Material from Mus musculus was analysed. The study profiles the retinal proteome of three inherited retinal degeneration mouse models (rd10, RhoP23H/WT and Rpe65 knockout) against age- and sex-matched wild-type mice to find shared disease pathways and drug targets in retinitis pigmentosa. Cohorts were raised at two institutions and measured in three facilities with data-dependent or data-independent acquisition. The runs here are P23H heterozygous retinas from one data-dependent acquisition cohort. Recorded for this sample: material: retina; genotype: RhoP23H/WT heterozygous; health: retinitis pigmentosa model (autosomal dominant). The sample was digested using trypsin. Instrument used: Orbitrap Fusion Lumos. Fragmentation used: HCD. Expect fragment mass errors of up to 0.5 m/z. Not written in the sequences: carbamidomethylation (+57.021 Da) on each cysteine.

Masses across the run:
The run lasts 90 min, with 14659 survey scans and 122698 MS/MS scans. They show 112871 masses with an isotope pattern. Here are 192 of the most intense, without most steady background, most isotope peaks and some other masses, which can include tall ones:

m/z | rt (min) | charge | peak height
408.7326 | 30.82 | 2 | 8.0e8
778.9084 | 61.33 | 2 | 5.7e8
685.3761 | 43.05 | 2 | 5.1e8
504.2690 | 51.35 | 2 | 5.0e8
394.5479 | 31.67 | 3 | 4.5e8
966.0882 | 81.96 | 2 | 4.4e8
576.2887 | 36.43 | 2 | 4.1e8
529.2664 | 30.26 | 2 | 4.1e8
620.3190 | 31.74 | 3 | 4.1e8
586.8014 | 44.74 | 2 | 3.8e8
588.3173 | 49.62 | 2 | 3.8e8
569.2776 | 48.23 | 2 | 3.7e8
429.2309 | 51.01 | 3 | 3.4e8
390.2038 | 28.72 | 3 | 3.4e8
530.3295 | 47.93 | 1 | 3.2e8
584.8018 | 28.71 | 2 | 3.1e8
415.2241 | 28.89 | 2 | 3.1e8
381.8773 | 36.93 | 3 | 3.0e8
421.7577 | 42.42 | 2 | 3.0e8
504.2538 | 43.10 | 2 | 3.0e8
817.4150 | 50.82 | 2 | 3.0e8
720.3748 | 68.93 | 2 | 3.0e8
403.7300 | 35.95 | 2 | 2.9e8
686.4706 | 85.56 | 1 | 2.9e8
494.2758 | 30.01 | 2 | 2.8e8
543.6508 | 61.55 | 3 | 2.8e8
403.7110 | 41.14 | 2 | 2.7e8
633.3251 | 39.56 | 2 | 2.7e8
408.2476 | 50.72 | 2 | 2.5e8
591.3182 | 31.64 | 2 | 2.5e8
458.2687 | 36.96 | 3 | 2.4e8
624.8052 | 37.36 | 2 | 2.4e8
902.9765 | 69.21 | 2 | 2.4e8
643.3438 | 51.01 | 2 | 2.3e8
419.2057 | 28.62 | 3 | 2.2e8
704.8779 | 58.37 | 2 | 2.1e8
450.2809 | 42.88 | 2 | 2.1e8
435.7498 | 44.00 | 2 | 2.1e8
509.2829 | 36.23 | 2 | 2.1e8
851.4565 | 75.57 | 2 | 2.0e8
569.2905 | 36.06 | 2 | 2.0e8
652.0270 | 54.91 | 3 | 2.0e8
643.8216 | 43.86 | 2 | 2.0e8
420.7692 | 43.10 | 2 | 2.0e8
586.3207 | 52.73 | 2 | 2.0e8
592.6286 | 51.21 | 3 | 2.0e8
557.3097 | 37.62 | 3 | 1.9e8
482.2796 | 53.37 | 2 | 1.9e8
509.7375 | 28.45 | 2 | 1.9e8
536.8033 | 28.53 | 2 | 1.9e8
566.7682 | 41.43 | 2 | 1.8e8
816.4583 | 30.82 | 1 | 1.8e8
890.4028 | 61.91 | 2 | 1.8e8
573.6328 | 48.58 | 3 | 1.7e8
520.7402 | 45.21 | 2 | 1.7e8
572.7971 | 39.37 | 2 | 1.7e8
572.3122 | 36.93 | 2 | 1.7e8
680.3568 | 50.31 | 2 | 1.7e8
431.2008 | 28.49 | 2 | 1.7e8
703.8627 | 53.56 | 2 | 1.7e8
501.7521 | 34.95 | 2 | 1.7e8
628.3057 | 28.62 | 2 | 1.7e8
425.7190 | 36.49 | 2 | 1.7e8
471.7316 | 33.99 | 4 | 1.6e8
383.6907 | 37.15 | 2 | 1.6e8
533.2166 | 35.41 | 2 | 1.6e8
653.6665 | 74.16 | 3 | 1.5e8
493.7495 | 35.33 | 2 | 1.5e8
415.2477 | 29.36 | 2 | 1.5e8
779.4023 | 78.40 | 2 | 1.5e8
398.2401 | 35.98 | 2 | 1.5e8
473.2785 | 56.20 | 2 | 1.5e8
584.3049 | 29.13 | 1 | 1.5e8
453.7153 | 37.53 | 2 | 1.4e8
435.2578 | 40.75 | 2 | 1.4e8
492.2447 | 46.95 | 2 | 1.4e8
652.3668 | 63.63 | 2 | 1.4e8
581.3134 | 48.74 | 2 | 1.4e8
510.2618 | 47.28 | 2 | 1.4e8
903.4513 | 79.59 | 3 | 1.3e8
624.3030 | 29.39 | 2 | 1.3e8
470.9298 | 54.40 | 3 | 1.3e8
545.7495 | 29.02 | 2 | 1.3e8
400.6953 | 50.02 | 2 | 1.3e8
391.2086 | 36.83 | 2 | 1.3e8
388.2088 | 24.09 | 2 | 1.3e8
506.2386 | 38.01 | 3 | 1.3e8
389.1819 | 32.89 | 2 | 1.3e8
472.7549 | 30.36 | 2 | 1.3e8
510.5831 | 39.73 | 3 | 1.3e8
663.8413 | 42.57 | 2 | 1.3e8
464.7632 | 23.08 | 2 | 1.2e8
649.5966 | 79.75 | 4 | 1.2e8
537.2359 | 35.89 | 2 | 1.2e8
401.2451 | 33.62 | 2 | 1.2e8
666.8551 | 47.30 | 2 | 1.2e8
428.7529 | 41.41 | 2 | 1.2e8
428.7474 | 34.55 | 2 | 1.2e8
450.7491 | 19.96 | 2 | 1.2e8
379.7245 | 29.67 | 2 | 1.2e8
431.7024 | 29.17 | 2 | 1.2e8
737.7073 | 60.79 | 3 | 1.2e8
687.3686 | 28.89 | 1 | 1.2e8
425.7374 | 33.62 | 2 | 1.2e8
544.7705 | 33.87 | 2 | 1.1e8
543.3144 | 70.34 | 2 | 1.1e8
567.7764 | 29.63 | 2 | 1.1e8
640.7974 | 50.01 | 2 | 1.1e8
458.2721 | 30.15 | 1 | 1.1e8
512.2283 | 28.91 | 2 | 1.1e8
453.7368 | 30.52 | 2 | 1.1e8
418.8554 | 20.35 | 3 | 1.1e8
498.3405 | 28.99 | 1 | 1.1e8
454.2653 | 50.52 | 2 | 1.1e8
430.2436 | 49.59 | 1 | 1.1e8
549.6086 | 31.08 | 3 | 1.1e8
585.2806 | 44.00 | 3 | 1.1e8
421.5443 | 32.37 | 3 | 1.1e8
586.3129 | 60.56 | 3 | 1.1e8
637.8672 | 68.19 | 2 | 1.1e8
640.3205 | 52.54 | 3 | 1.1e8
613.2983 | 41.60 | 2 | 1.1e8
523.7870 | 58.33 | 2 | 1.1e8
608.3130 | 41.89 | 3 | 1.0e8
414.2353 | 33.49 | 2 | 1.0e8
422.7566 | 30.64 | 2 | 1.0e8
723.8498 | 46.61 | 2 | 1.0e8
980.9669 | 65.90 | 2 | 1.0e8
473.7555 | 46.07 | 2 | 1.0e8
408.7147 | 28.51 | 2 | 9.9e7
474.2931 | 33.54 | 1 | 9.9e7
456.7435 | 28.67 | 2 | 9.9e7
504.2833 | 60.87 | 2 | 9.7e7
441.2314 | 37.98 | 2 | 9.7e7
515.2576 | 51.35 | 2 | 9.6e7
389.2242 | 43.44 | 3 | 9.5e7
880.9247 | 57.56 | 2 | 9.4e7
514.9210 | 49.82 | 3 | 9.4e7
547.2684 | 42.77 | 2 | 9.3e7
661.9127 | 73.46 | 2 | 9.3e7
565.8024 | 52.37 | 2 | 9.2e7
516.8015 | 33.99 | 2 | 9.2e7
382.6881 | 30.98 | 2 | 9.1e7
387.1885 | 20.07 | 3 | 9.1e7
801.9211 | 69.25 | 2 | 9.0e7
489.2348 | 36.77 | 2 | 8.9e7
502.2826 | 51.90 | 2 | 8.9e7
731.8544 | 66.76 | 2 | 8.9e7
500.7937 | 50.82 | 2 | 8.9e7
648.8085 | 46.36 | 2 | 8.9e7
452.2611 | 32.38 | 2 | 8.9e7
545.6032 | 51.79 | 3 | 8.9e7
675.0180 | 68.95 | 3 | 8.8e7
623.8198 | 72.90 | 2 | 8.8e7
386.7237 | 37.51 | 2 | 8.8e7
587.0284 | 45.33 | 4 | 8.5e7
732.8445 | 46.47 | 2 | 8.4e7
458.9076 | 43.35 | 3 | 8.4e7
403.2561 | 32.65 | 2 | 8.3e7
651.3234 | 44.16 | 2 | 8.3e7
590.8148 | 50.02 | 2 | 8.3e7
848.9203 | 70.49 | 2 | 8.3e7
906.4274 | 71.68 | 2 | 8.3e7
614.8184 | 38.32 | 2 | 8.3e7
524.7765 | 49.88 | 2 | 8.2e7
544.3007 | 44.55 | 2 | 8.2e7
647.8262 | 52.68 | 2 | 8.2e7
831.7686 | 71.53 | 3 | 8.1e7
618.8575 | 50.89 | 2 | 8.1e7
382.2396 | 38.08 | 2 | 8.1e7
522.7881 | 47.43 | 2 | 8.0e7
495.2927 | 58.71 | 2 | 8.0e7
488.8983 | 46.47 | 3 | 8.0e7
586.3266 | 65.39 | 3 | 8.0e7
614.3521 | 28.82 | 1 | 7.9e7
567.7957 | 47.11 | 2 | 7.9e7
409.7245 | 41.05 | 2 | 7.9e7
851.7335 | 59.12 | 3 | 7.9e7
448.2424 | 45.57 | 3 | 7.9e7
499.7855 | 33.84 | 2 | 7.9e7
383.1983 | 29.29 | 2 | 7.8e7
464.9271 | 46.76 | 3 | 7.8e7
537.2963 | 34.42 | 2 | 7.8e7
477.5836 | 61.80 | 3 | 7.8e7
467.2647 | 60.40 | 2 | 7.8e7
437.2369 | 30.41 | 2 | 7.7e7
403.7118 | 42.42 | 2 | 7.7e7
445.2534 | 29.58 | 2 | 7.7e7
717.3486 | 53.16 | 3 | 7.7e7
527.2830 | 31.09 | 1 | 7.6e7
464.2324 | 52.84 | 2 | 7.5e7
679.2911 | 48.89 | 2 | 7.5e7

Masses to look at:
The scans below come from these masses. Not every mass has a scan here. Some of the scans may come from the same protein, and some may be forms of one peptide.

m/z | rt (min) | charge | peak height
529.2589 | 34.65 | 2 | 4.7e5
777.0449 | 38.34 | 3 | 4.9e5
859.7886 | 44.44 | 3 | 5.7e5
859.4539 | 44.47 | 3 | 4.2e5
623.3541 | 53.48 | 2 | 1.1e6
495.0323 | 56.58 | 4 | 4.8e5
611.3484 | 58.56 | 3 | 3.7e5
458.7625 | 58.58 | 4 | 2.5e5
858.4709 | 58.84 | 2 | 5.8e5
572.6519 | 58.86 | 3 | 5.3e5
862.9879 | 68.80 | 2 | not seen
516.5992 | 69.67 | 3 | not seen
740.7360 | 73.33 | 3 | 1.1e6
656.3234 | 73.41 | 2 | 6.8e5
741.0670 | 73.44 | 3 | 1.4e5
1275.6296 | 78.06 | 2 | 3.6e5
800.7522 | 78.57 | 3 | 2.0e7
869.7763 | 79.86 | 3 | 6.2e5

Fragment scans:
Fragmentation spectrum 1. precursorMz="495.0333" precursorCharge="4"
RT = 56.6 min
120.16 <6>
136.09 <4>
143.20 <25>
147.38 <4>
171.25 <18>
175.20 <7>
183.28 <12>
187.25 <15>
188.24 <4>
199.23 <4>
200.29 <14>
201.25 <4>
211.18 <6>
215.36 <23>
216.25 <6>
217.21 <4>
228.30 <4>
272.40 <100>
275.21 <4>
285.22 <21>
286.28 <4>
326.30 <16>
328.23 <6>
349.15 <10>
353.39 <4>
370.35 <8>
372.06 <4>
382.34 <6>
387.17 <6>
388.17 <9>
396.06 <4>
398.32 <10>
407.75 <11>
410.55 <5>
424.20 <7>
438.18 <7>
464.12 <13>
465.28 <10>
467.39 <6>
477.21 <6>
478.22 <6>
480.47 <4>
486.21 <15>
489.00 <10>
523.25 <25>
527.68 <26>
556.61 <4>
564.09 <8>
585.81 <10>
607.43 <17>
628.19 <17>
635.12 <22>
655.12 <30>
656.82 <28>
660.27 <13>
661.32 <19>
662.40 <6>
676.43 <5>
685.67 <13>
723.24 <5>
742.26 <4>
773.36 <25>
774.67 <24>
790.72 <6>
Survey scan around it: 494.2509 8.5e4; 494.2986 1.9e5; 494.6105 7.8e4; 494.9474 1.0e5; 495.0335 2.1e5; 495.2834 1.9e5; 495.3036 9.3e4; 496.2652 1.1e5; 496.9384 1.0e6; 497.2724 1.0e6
Assignments: a2 or b3^2 (143.20); b2 (171.25); y1 (175.20); y2 (272.40); b3 (285.22); y9^3 (349.15); y3-NH3 or a4 (370.35); b4 (398.32); y9^2 (523.25); y14^3 (527.68); y11^2 (628.19); y12^2 (685.67); y13^2 (742.26); y14^2 (790.72)
Proposed peptide: AVNIPLDPLPGHPLRDPR, probability 0.99

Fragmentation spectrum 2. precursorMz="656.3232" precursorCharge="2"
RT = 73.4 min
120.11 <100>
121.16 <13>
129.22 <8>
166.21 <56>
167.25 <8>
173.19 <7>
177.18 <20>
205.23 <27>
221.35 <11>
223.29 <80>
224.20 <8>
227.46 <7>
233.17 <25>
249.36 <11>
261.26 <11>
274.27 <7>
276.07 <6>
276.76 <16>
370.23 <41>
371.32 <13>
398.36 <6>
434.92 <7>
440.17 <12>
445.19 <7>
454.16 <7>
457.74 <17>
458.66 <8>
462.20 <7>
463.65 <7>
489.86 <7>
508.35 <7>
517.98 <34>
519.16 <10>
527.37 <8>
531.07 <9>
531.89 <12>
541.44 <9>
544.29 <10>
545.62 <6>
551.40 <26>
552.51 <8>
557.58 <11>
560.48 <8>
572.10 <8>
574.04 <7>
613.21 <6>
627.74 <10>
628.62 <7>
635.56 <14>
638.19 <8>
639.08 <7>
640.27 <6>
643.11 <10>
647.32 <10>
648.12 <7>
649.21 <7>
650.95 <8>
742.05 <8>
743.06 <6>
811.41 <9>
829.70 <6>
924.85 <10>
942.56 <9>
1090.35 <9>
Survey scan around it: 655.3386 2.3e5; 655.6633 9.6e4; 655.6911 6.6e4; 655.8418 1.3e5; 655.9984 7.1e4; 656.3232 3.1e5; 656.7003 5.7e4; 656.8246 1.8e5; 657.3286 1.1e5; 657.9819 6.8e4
Assignments: immonium F (120.11); y1 (166.21); y2-H2O (205.23); y2 (223.29); a2 (233.17); b2 (261.26); y3 (370.23); y8^2 (462.20); prec-H2O^2 (647.32); b7-H2O (811.41); b8 (942.56)
Proposed peptide: LFQEHSSIFGF, probability 0.99

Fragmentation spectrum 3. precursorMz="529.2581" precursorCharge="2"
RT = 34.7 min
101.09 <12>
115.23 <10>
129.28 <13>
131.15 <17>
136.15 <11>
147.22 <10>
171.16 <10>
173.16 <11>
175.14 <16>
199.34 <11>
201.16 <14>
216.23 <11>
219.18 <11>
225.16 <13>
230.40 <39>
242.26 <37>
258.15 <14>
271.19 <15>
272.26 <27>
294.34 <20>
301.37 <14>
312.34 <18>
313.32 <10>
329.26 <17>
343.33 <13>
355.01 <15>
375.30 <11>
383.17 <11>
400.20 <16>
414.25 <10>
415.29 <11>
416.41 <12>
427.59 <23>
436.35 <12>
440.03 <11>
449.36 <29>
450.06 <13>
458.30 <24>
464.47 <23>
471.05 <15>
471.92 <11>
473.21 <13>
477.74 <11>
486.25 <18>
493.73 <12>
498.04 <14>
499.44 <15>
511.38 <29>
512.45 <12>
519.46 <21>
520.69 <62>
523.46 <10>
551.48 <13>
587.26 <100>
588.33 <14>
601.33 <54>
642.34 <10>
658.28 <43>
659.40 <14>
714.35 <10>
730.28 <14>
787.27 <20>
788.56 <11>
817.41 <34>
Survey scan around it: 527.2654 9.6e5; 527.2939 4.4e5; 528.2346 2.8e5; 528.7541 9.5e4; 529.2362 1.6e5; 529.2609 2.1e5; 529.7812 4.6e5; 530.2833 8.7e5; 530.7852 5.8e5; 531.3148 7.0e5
Assignments: a2 (115.23); y1 (175.14); b3 (271.19); y2 (272.26); y5^2 (294.34); b4-NH3 (383.17); b4 (400.20); y4-NH3 (473.21); y5 (587.26); y5 13C (588.33); y6 (658.28); y6 13C (659.40); y7 (787.27)
Proposed peptide: AAQEAPSMPR, probability 0.90

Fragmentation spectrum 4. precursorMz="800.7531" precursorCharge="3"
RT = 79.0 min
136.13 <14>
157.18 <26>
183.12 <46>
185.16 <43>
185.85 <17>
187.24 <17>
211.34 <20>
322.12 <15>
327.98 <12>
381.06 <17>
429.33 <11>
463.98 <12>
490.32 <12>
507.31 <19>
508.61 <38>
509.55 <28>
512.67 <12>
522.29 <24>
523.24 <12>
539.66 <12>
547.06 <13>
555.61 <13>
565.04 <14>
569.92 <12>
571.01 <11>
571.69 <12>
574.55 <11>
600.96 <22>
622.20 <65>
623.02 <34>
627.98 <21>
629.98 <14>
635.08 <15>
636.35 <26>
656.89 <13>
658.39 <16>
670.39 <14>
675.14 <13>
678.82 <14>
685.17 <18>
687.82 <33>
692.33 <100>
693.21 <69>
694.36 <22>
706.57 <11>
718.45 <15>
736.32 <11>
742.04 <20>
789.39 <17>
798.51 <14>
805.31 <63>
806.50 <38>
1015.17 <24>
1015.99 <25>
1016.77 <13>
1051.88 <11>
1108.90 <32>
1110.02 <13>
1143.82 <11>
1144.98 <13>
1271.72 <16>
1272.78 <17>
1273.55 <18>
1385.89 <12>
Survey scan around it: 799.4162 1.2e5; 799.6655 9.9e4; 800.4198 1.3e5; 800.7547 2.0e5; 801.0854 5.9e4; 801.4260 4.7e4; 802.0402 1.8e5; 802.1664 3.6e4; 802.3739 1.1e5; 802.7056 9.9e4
Assignments: immonium Y (136.13); a2 or y1-H2O (157.18); b2 (185.16); y2 (322.12); y9^2 (508.61); y4 (522.29); y10^2 (565.04); b11-H2O^2 (627.98); y6 (692.33); b13^2 (742.04); b14-H2O^2 (789.39); b14^2 (798.51); y7 (805.31); y7 13C (806.50); y18^2 (1051.88); y19^2 (1108.90)
Proposed peptide: IANDN(+0.98)SLNHEYLPILGLAEFR, probability 0.30 or IANDNSLNHEYLPILGLAEFR at M+1, probability 0.25 or IAN(+0.98)DNSLNHEYLPILGLAEFR, probability 0.20 or IANDNSLN(+0.98)HEYLPILGLAEFR, probability 0.15

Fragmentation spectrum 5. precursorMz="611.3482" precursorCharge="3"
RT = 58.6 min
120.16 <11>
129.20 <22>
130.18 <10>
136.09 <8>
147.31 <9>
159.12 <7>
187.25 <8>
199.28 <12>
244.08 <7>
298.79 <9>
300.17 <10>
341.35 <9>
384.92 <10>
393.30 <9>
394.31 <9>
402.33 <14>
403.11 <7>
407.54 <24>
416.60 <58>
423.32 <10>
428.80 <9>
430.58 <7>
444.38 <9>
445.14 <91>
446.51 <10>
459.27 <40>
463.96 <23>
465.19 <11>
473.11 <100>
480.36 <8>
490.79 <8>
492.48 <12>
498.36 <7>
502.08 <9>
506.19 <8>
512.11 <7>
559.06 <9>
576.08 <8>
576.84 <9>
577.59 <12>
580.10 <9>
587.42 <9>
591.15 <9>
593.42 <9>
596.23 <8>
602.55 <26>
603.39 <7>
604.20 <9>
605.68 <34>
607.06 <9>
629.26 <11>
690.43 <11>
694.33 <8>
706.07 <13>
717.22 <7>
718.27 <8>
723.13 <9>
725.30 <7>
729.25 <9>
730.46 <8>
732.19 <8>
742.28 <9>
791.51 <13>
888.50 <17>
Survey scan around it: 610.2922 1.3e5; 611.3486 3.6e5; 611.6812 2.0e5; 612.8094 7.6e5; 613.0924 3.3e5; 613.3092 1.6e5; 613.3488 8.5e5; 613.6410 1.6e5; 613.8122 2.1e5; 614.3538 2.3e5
Assignments: y1-H2O (129.20); y1 (147.31); immonium W (159.12); b7^2 (416.60); y7^2 (445.14); b8-H2O^2 (463.96); b8^2 (473.11); b4 (480.36); prec-H2O^3 (605.68); y5 (690.43); b6 (718.27); y6 (791.51); y7 (888.50)
Proposed peptide: VKHDHTLIPTIMWLK, probability 0.99

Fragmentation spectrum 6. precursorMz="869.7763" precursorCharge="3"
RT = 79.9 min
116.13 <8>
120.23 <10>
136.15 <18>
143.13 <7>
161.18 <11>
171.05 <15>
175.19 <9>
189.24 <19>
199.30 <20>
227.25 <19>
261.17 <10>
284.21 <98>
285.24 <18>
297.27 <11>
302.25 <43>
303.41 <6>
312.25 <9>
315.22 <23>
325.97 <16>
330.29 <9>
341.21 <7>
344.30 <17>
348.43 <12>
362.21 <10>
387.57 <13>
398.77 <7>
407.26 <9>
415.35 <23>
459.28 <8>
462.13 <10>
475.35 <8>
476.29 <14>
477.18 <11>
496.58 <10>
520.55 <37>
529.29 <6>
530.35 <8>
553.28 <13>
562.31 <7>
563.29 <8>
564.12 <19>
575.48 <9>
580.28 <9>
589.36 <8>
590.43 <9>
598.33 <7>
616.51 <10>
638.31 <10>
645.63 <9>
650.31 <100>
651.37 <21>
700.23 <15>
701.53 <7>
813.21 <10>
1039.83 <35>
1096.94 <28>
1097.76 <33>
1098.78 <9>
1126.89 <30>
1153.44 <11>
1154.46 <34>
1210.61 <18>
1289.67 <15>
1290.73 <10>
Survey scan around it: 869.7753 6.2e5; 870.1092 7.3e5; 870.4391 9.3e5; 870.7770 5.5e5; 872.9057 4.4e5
Assignments: immonium F (120.23); immonium Y (136.15); a2 (161.18); y1 (175.19); b2 (189.24); b3-H2O (284.21); b3 (302.25); y2 (312.25); y6^2 (325.97); y7^2 (407.26); b4 (415.35); y4 (496.58); y9^2 (520.55); b5 (529.29); y5 (553.28); y10^2 (564.12); b6-H2O (598.33); b6 (616.51); y11^2 (645.63); y6 (650.31); y6 13C (651.37); a7 (701.53); y9 or y18^2 (1039.83); y21^2 (1210.61); y11 (1289.67); y11 13C (1290.73)
Proposed peptide: STLINSLFLTDLYSPEYPGPSHR, probability 0.99

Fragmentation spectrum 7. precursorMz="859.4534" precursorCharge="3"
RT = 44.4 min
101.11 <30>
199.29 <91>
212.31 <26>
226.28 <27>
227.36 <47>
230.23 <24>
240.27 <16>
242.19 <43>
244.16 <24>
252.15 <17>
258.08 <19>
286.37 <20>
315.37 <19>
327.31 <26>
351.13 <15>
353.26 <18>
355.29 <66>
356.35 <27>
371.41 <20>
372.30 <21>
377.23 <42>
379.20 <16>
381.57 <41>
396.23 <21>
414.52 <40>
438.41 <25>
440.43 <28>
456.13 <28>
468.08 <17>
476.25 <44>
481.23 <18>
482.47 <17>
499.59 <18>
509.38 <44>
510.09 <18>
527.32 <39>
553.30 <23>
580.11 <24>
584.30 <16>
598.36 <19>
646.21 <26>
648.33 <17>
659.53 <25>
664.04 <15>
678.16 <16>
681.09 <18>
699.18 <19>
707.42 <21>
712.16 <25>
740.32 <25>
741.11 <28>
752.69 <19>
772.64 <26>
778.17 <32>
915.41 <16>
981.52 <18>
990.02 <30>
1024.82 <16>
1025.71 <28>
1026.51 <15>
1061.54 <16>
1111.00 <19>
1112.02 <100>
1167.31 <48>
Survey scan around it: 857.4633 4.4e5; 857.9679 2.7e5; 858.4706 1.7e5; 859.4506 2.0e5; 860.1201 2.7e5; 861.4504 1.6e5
Assignments: a2 (199.29); b2 (227.36); y2-H2O (258.08); a3 (327.31); b3 (355.29); y3 (377.23); b4 or y13^3 (456.13); y4 (476.25); b5-H2O (509.38); b5 (527.32); b6 (598.36); y6 (646.21); y14^2 (712.16); y15^2 (740.32); y9 (915.41); y20^2 (990.02); y21^2 (1025.71); y23^2 (1112.02)
Proposed peptide: LLQTAATAAQQGGQANHPTAAVVTEK, probability 0.99

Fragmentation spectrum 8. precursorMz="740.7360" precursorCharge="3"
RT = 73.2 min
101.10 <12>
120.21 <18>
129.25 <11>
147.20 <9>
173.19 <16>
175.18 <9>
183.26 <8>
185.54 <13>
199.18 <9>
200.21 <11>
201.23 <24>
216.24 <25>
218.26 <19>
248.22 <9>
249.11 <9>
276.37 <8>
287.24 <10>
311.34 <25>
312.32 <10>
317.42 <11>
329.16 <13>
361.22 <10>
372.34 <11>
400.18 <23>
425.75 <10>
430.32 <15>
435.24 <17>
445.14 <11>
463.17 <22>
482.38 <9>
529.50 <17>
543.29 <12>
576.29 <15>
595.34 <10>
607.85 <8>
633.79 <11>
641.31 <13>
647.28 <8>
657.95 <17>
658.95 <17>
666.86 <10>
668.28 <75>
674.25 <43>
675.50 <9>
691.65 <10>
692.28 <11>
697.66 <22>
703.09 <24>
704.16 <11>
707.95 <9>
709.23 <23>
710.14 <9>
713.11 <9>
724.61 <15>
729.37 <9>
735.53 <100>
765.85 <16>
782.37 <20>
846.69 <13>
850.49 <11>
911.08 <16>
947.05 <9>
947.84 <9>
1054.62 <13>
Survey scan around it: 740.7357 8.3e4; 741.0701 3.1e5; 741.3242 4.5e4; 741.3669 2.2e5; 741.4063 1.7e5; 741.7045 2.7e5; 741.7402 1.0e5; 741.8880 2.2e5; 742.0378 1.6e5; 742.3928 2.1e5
Assignments: y1-H2O (129.25); y1 (147.20); a2 (173.19); b2-H2O (183.26); y2-H2O (200.21); y2 (218.26); y3 (317.42); b3 (329.16); b4 (400.18); y4 (430.32); b5 (529.50); y5 (543.29); b6-NH3 (641.31); y12^2 (666.86); y18-H2O^3 (668.28); y18^3 (674.25); y13^2 (724.61); y15^2 (846.69); y8 (850.49); y16^2 (911.08)
Proposed peptide: ISQAEEDDQQLLGHLLLVAK, probability 0.99

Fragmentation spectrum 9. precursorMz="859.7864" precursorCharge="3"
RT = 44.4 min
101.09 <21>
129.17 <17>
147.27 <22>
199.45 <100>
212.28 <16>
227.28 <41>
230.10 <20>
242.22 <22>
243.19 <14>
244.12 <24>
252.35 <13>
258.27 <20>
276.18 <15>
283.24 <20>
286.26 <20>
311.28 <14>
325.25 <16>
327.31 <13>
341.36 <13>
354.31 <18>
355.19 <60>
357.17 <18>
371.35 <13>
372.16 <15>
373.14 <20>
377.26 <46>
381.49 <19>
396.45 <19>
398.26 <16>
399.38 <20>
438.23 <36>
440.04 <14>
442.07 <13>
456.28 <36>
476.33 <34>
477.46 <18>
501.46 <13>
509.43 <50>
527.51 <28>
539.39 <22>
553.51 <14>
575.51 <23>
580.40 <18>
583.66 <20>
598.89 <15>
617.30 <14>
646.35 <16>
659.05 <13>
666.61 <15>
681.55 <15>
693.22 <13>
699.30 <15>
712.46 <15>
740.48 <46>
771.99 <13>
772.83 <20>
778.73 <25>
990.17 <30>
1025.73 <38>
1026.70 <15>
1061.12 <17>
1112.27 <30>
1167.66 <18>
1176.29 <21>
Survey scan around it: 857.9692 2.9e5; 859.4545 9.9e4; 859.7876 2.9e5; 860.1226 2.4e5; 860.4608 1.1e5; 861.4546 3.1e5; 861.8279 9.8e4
Assignments: y1-H2O (129.17); y1 (147.27); a2 (199.45); b2 (227.28); y2-H2O (258.27); y2 (276.18); a3 (327.31); b3 (355.19); y3 (377.26); b4-H2O (438.23); b4 or y13^3 (456.28); y4 (476.33); b5-H2O (509.43); b5 (527.51); y5 (575.51); b6-H2O (580.40); y6 (646.35); b7-H2O (681.55); y15^2 (740.48); y20^2 (990.17); y21^2 (1025.73); y22^2 (1061.12)
Proposed peptide: LLQTAATAAQQGGQANHPTAAVVTEK at M+1, probability 0.75 or LLQTAATAAQQGGQAN(+0.98)HPTAAVVTEK, probability 0.10 or other, probability 0.15

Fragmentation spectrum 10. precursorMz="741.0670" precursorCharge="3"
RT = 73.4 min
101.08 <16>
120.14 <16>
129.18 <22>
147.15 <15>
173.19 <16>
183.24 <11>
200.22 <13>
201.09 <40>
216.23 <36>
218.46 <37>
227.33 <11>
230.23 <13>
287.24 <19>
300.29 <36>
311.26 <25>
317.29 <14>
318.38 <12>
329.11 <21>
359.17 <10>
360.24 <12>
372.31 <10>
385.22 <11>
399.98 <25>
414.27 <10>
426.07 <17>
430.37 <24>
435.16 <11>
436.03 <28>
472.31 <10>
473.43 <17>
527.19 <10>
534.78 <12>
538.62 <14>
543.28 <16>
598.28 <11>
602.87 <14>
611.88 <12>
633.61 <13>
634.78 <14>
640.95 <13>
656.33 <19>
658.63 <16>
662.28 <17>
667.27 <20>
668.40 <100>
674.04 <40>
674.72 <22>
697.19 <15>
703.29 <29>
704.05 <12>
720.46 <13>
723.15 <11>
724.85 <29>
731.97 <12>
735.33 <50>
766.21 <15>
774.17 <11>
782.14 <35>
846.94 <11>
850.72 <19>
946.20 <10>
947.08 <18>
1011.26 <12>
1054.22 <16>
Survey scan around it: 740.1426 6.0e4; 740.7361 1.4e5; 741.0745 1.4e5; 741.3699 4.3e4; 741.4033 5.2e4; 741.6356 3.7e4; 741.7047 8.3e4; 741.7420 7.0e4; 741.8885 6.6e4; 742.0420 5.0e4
Compared with scan 8, the neutral mass is about 0.99 Da heavier. Shared peaks include that scan's y2, y3, y4, y5, y8, y12^2, y13^2 and y15^2.
Assignments: y1 (147.15); a2 (173.19); b2 (201.09); y2 (218.46); y3 (317.29); b3 (329.11); y4 (430.37); y5 (543.28); y11^2 (602.87); y6 (656.33); y12^2 (667.27); y13^2 (724.85); prec-H2O^3 (735.33); y14^2 (782.14); y15^2 (846.94); y8 (850.72); y17^2 (947.08); y18^2 (1011.26)
Proposed peptide: ISQAEEDDQ(+0.98)QLLGHLLLVAK, probability 0.55 or ISQAEEDDQQLLGHLLLVAK at M+1, probability 0.25 or ISQAEEDDQQ(+0.98)LLGHLLLVAK, probability 0.15

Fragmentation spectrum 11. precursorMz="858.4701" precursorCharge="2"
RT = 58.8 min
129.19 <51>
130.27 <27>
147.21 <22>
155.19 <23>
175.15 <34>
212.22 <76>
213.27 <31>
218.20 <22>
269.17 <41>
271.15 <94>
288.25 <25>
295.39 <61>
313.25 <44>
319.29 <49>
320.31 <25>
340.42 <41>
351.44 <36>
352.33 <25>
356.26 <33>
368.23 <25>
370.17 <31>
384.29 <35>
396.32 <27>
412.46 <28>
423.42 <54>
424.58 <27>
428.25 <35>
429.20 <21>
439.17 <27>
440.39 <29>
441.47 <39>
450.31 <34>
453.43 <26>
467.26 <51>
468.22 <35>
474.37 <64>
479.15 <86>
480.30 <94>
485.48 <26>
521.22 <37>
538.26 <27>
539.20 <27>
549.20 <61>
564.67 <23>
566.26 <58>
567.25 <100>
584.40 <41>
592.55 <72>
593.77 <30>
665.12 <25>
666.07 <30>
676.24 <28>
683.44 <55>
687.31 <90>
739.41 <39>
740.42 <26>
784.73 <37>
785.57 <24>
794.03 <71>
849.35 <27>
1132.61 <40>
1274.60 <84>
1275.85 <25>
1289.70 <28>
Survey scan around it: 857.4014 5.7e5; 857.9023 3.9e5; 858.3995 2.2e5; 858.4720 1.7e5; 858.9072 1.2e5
Assignments: a2 (129.19); y1 (175.15); b3 (271.15); y2 (288.25); a4 (356.26); b4 (384.29); b5-H2O (467.26); y4 (474.37); b5 (485.48); b6-NH3 or y10^2 (567.25); b6 (584.40); b7 (683.44); prec-H2O^2 (849.35); y10 (1132.61)
Proposed peptide: VGNLTVVGK(+43.01)ESDSVLR, probability 0.85 or other, probability 0.15

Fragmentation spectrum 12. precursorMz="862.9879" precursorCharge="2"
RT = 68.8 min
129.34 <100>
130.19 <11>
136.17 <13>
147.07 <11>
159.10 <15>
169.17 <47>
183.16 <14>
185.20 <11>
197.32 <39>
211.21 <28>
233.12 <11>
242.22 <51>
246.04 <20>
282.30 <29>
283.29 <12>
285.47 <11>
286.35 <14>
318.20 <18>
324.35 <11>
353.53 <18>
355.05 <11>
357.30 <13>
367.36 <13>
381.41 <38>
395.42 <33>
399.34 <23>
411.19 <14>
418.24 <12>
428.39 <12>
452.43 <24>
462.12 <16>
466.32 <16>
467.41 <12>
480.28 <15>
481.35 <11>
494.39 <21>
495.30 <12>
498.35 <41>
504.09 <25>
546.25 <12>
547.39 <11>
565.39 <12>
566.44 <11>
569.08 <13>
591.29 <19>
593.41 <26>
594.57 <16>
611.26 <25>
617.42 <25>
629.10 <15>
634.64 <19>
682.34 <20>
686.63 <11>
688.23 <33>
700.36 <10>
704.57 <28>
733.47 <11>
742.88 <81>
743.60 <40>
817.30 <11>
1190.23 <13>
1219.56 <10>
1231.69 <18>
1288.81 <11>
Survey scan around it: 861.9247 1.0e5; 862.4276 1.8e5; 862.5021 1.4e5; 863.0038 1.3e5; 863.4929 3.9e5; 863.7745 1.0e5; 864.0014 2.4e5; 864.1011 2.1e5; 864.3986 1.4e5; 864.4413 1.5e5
Assignments: y1 (147.07); a2 (183.16); b2 (211.21); y3 (318.20); b3 (324.35); a4 (367.36); b4 (395.42); y4-H2O (399.34); a5 (466.32); b5 (494.39); y5 (546.25); a6 (565.39); b6 (593.41); y12 (1231.69)
Proposed peptide: LPLAVVGSN(+0.98)TIIEVNGK, probability 0.35 or LPLAVVGSNTIIEVN(+0.98)GK, probability 0.20 or other, probability 0.45
The doubt is over which residue is modified.

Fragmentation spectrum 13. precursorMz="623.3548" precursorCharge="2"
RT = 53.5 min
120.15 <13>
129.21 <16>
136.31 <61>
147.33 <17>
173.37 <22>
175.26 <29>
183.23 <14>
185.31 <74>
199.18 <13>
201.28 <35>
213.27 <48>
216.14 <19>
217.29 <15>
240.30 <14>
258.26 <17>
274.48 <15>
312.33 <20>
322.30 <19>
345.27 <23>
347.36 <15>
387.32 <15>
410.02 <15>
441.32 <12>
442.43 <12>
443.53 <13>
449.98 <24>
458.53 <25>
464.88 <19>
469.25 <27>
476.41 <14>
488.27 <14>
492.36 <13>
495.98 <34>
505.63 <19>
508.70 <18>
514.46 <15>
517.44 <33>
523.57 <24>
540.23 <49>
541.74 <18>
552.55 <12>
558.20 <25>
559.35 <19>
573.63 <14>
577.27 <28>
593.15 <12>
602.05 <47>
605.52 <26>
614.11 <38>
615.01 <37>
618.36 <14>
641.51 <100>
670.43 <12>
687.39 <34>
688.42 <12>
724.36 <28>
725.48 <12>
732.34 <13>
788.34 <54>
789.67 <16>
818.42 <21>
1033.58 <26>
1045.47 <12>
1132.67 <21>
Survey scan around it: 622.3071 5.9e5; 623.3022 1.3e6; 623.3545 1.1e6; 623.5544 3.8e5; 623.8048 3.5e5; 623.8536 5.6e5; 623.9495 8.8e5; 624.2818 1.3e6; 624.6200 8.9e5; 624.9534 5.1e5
Assignments: y1 (175.26); a2 (185.31); b2 (213.27); y3 (387.32); y6^2 or b4-H2O (410.02); y8^2 (517.44); y4 (558.20); prec-H2O^2 (614.11); b6-H2O or y5-NH3 (670.43); y5 (687.39); y6 (818.42); y8 (1033.58)
Proposed peptide: VLSQMEK(+43.01)IVR, probability 0.90

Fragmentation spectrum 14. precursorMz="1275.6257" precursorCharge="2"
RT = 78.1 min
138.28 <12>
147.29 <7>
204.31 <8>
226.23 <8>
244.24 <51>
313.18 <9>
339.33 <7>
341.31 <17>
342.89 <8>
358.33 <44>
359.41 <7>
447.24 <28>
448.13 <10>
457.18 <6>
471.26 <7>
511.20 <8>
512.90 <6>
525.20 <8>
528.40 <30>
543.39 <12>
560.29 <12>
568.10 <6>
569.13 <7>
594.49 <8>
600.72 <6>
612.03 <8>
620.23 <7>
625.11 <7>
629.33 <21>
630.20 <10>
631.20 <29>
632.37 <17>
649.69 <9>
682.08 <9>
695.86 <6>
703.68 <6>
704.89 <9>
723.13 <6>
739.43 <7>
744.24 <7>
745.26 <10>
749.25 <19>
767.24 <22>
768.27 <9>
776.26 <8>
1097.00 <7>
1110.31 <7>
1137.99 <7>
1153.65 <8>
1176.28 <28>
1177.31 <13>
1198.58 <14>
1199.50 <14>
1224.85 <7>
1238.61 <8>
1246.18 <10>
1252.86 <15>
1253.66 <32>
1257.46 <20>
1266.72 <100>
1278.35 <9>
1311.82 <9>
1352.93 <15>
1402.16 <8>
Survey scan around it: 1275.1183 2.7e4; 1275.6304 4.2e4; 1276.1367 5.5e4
Assignments: y1 (147.29); y2-H2O (226.23); y2 (244.24); b4-H2O (339.33); y3-NH3 (341.31); y3 (358.33); y3 13C (359.41); y4 (471.26); y5-NH3 (511.20); b5-H2O (525.20); y5 (528.40); b5 (543.39); y6 (629.33); b13^2 (704.89); a7 (739.43); b7-H2O (749.25); b7 (767.24); b7 13C (768.27); y7 (776.26); b10 (1110.31); b21^2 (1153.65); y21^2 (1176.28); y11 (1198.58); y22^2 (1224.85); b11 (1238.61); y12 (1311.82)
Proposed peptide: TPGTWSHITEQIGMFSFTGLNPK at M+1, probability 0.85 or other, probability 0.15

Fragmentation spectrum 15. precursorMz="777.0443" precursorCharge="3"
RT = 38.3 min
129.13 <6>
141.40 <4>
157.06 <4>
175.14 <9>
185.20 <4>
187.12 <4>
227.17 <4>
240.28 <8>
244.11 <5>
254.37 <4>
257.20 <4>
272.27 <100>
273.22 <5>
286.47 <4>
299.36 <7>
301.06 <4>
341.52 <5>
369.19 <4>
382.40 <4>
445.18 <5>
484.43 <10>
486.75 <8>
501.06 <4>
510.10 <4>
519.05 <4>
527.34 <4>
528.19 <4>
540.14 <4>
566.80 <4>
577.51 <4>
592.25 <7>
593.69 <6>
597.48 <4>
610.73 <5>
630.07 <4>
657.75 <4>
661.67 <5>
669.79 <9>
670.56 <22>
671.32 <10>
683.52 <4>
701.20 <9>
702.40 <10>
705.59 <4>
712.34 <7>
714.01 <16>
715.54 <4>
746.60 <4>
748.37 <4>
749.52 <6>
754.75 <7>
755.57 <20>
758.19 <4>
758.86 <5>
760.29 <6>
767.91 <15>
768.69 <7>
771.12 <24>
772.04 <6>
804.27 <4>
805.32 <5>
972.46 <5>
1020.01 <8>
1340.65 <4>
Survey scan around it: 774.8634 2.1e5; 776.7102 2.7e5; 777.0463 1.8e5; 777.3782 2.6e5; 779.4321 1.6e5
Assignments: y1 (175.14); b2-NH3 (240.28); b2 (257.20); y2 (272.27); y3-H2O (369.19); b4 (445.18); y10^2 (486.75); b13-H2O^2 (669.79); y7 (701.20); y10 (972.46); b21-H2O^2 (1020.01)
Proposed peptide: QQTSSRPQASVGEPSSSGLGDPR at M+1, probability 0.75 or QQTSSRPQ(+0.98)ASVGEPSSSGLGDPR, probability 0.10 or other, probability 0.15
Deamidation and a 13C precursor both add about 1 Da.

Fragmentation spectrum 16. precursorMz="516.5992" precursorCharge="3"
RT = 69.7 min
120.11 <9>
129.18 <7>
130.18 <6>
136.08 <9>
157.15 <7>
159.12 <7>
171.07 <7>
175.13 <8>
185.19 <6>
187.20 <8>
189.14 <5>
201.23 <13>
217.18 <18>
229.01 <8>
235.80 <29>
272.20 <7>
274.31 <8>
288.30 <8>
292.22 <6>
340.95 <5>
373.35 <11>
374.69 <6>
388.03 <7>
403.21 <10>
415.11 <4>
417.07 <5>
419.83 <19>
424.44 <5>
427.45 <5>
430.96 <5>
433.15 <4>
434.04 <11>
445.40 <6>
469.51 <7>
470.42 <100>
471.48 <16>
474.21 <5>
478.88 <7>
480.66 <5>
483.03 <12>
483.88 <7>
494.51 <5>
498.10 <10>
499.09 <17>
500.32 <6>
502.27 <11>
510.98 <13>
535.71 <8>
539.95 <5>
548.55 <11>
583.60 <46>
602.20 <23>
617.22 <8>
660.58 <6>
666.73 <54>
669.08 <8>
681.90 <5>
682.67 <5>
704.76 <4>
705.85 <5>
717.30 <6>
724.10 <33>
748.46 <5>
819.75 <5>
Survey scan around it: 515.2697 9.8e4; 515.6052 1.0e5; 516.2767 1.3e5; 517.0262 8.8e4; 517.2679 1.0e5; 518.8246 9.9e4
Assignments: no assignments
Proposed peptide: no reliable match

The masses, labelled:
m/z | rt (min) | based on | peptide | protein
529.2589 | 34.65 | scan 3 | AAQEAPSMPR | -
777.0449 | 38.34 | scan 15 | QQTSSRPQASVGEPSSSGLGDPR at M+1 (uncertain) | Zc3h4
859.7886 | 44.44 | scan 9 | LLQTAATAAQQGGQANHPTAAVVTEK at M+1 (modification uncertain) | Stat3
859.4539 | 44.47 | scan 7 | LLQTAATAAQQGGQANHPTAAVVTEK | Stat3
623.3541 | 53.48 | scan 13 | VLSQMEK(+43.01)IVR | Got1
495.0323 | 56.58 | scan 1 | AVNIPLDPLPGHPLRDPR | Zc3h4
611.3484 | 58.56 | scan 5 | VKHDHTLIPTIMWLK | Nrcam
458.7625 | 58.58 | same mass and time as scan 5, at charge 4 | VKHDHTLIPTIMWLK | Nrcam
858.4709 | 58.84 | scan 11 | VGNLTVVGK(+43.01)ESDSVLR | Got1
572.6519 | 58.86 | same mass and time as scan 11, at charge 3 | VGNLTVVGK(+43.01)ESDSVLR | Got1
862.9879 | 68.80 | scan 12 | LPLAVVGSN(+0.98)TIIEVNGK (only a guess) | Septin7, if the peptide is right
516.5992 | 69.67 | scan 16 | unlabelled | -
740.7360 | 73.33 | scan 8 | ISQAEEDDQQLLGHLLLVAK | Hint2
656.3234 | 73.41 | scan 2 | LFQEHSSIFGF | Guk1
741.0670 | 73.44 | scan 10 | ISQAEEDDQ(+0.98)QLLGHLLLVAK (modification uncertain) | Hint2
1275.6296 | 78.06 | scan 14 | TPGTWSHITEQIGMFSFTGLNPK at M+1 | Got1
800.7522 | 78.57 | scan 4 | IANDN(+0.98)SLNHEYLPILGLAEFR (modification uncertain) | Got1
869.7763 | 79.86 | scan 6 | STLINSLFLTDLYSPEYPGPSHR | Septin7

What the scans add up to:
- Scans 1 and 15: 2 peptides of Zinc finger CCCH domain-containing protein 4 (Zc3h4, Q6ZPZ3). These scans cover residues 835-857 and 943-960 of its 1304 residues.
- Scans 4, 11, 13 and 14: 4 peptides of Aspartate aminotransferase, cytoplasmic (Got1, P05201). These scans cover residues 61-81, 268-293 and 347-369 of its 413 residues.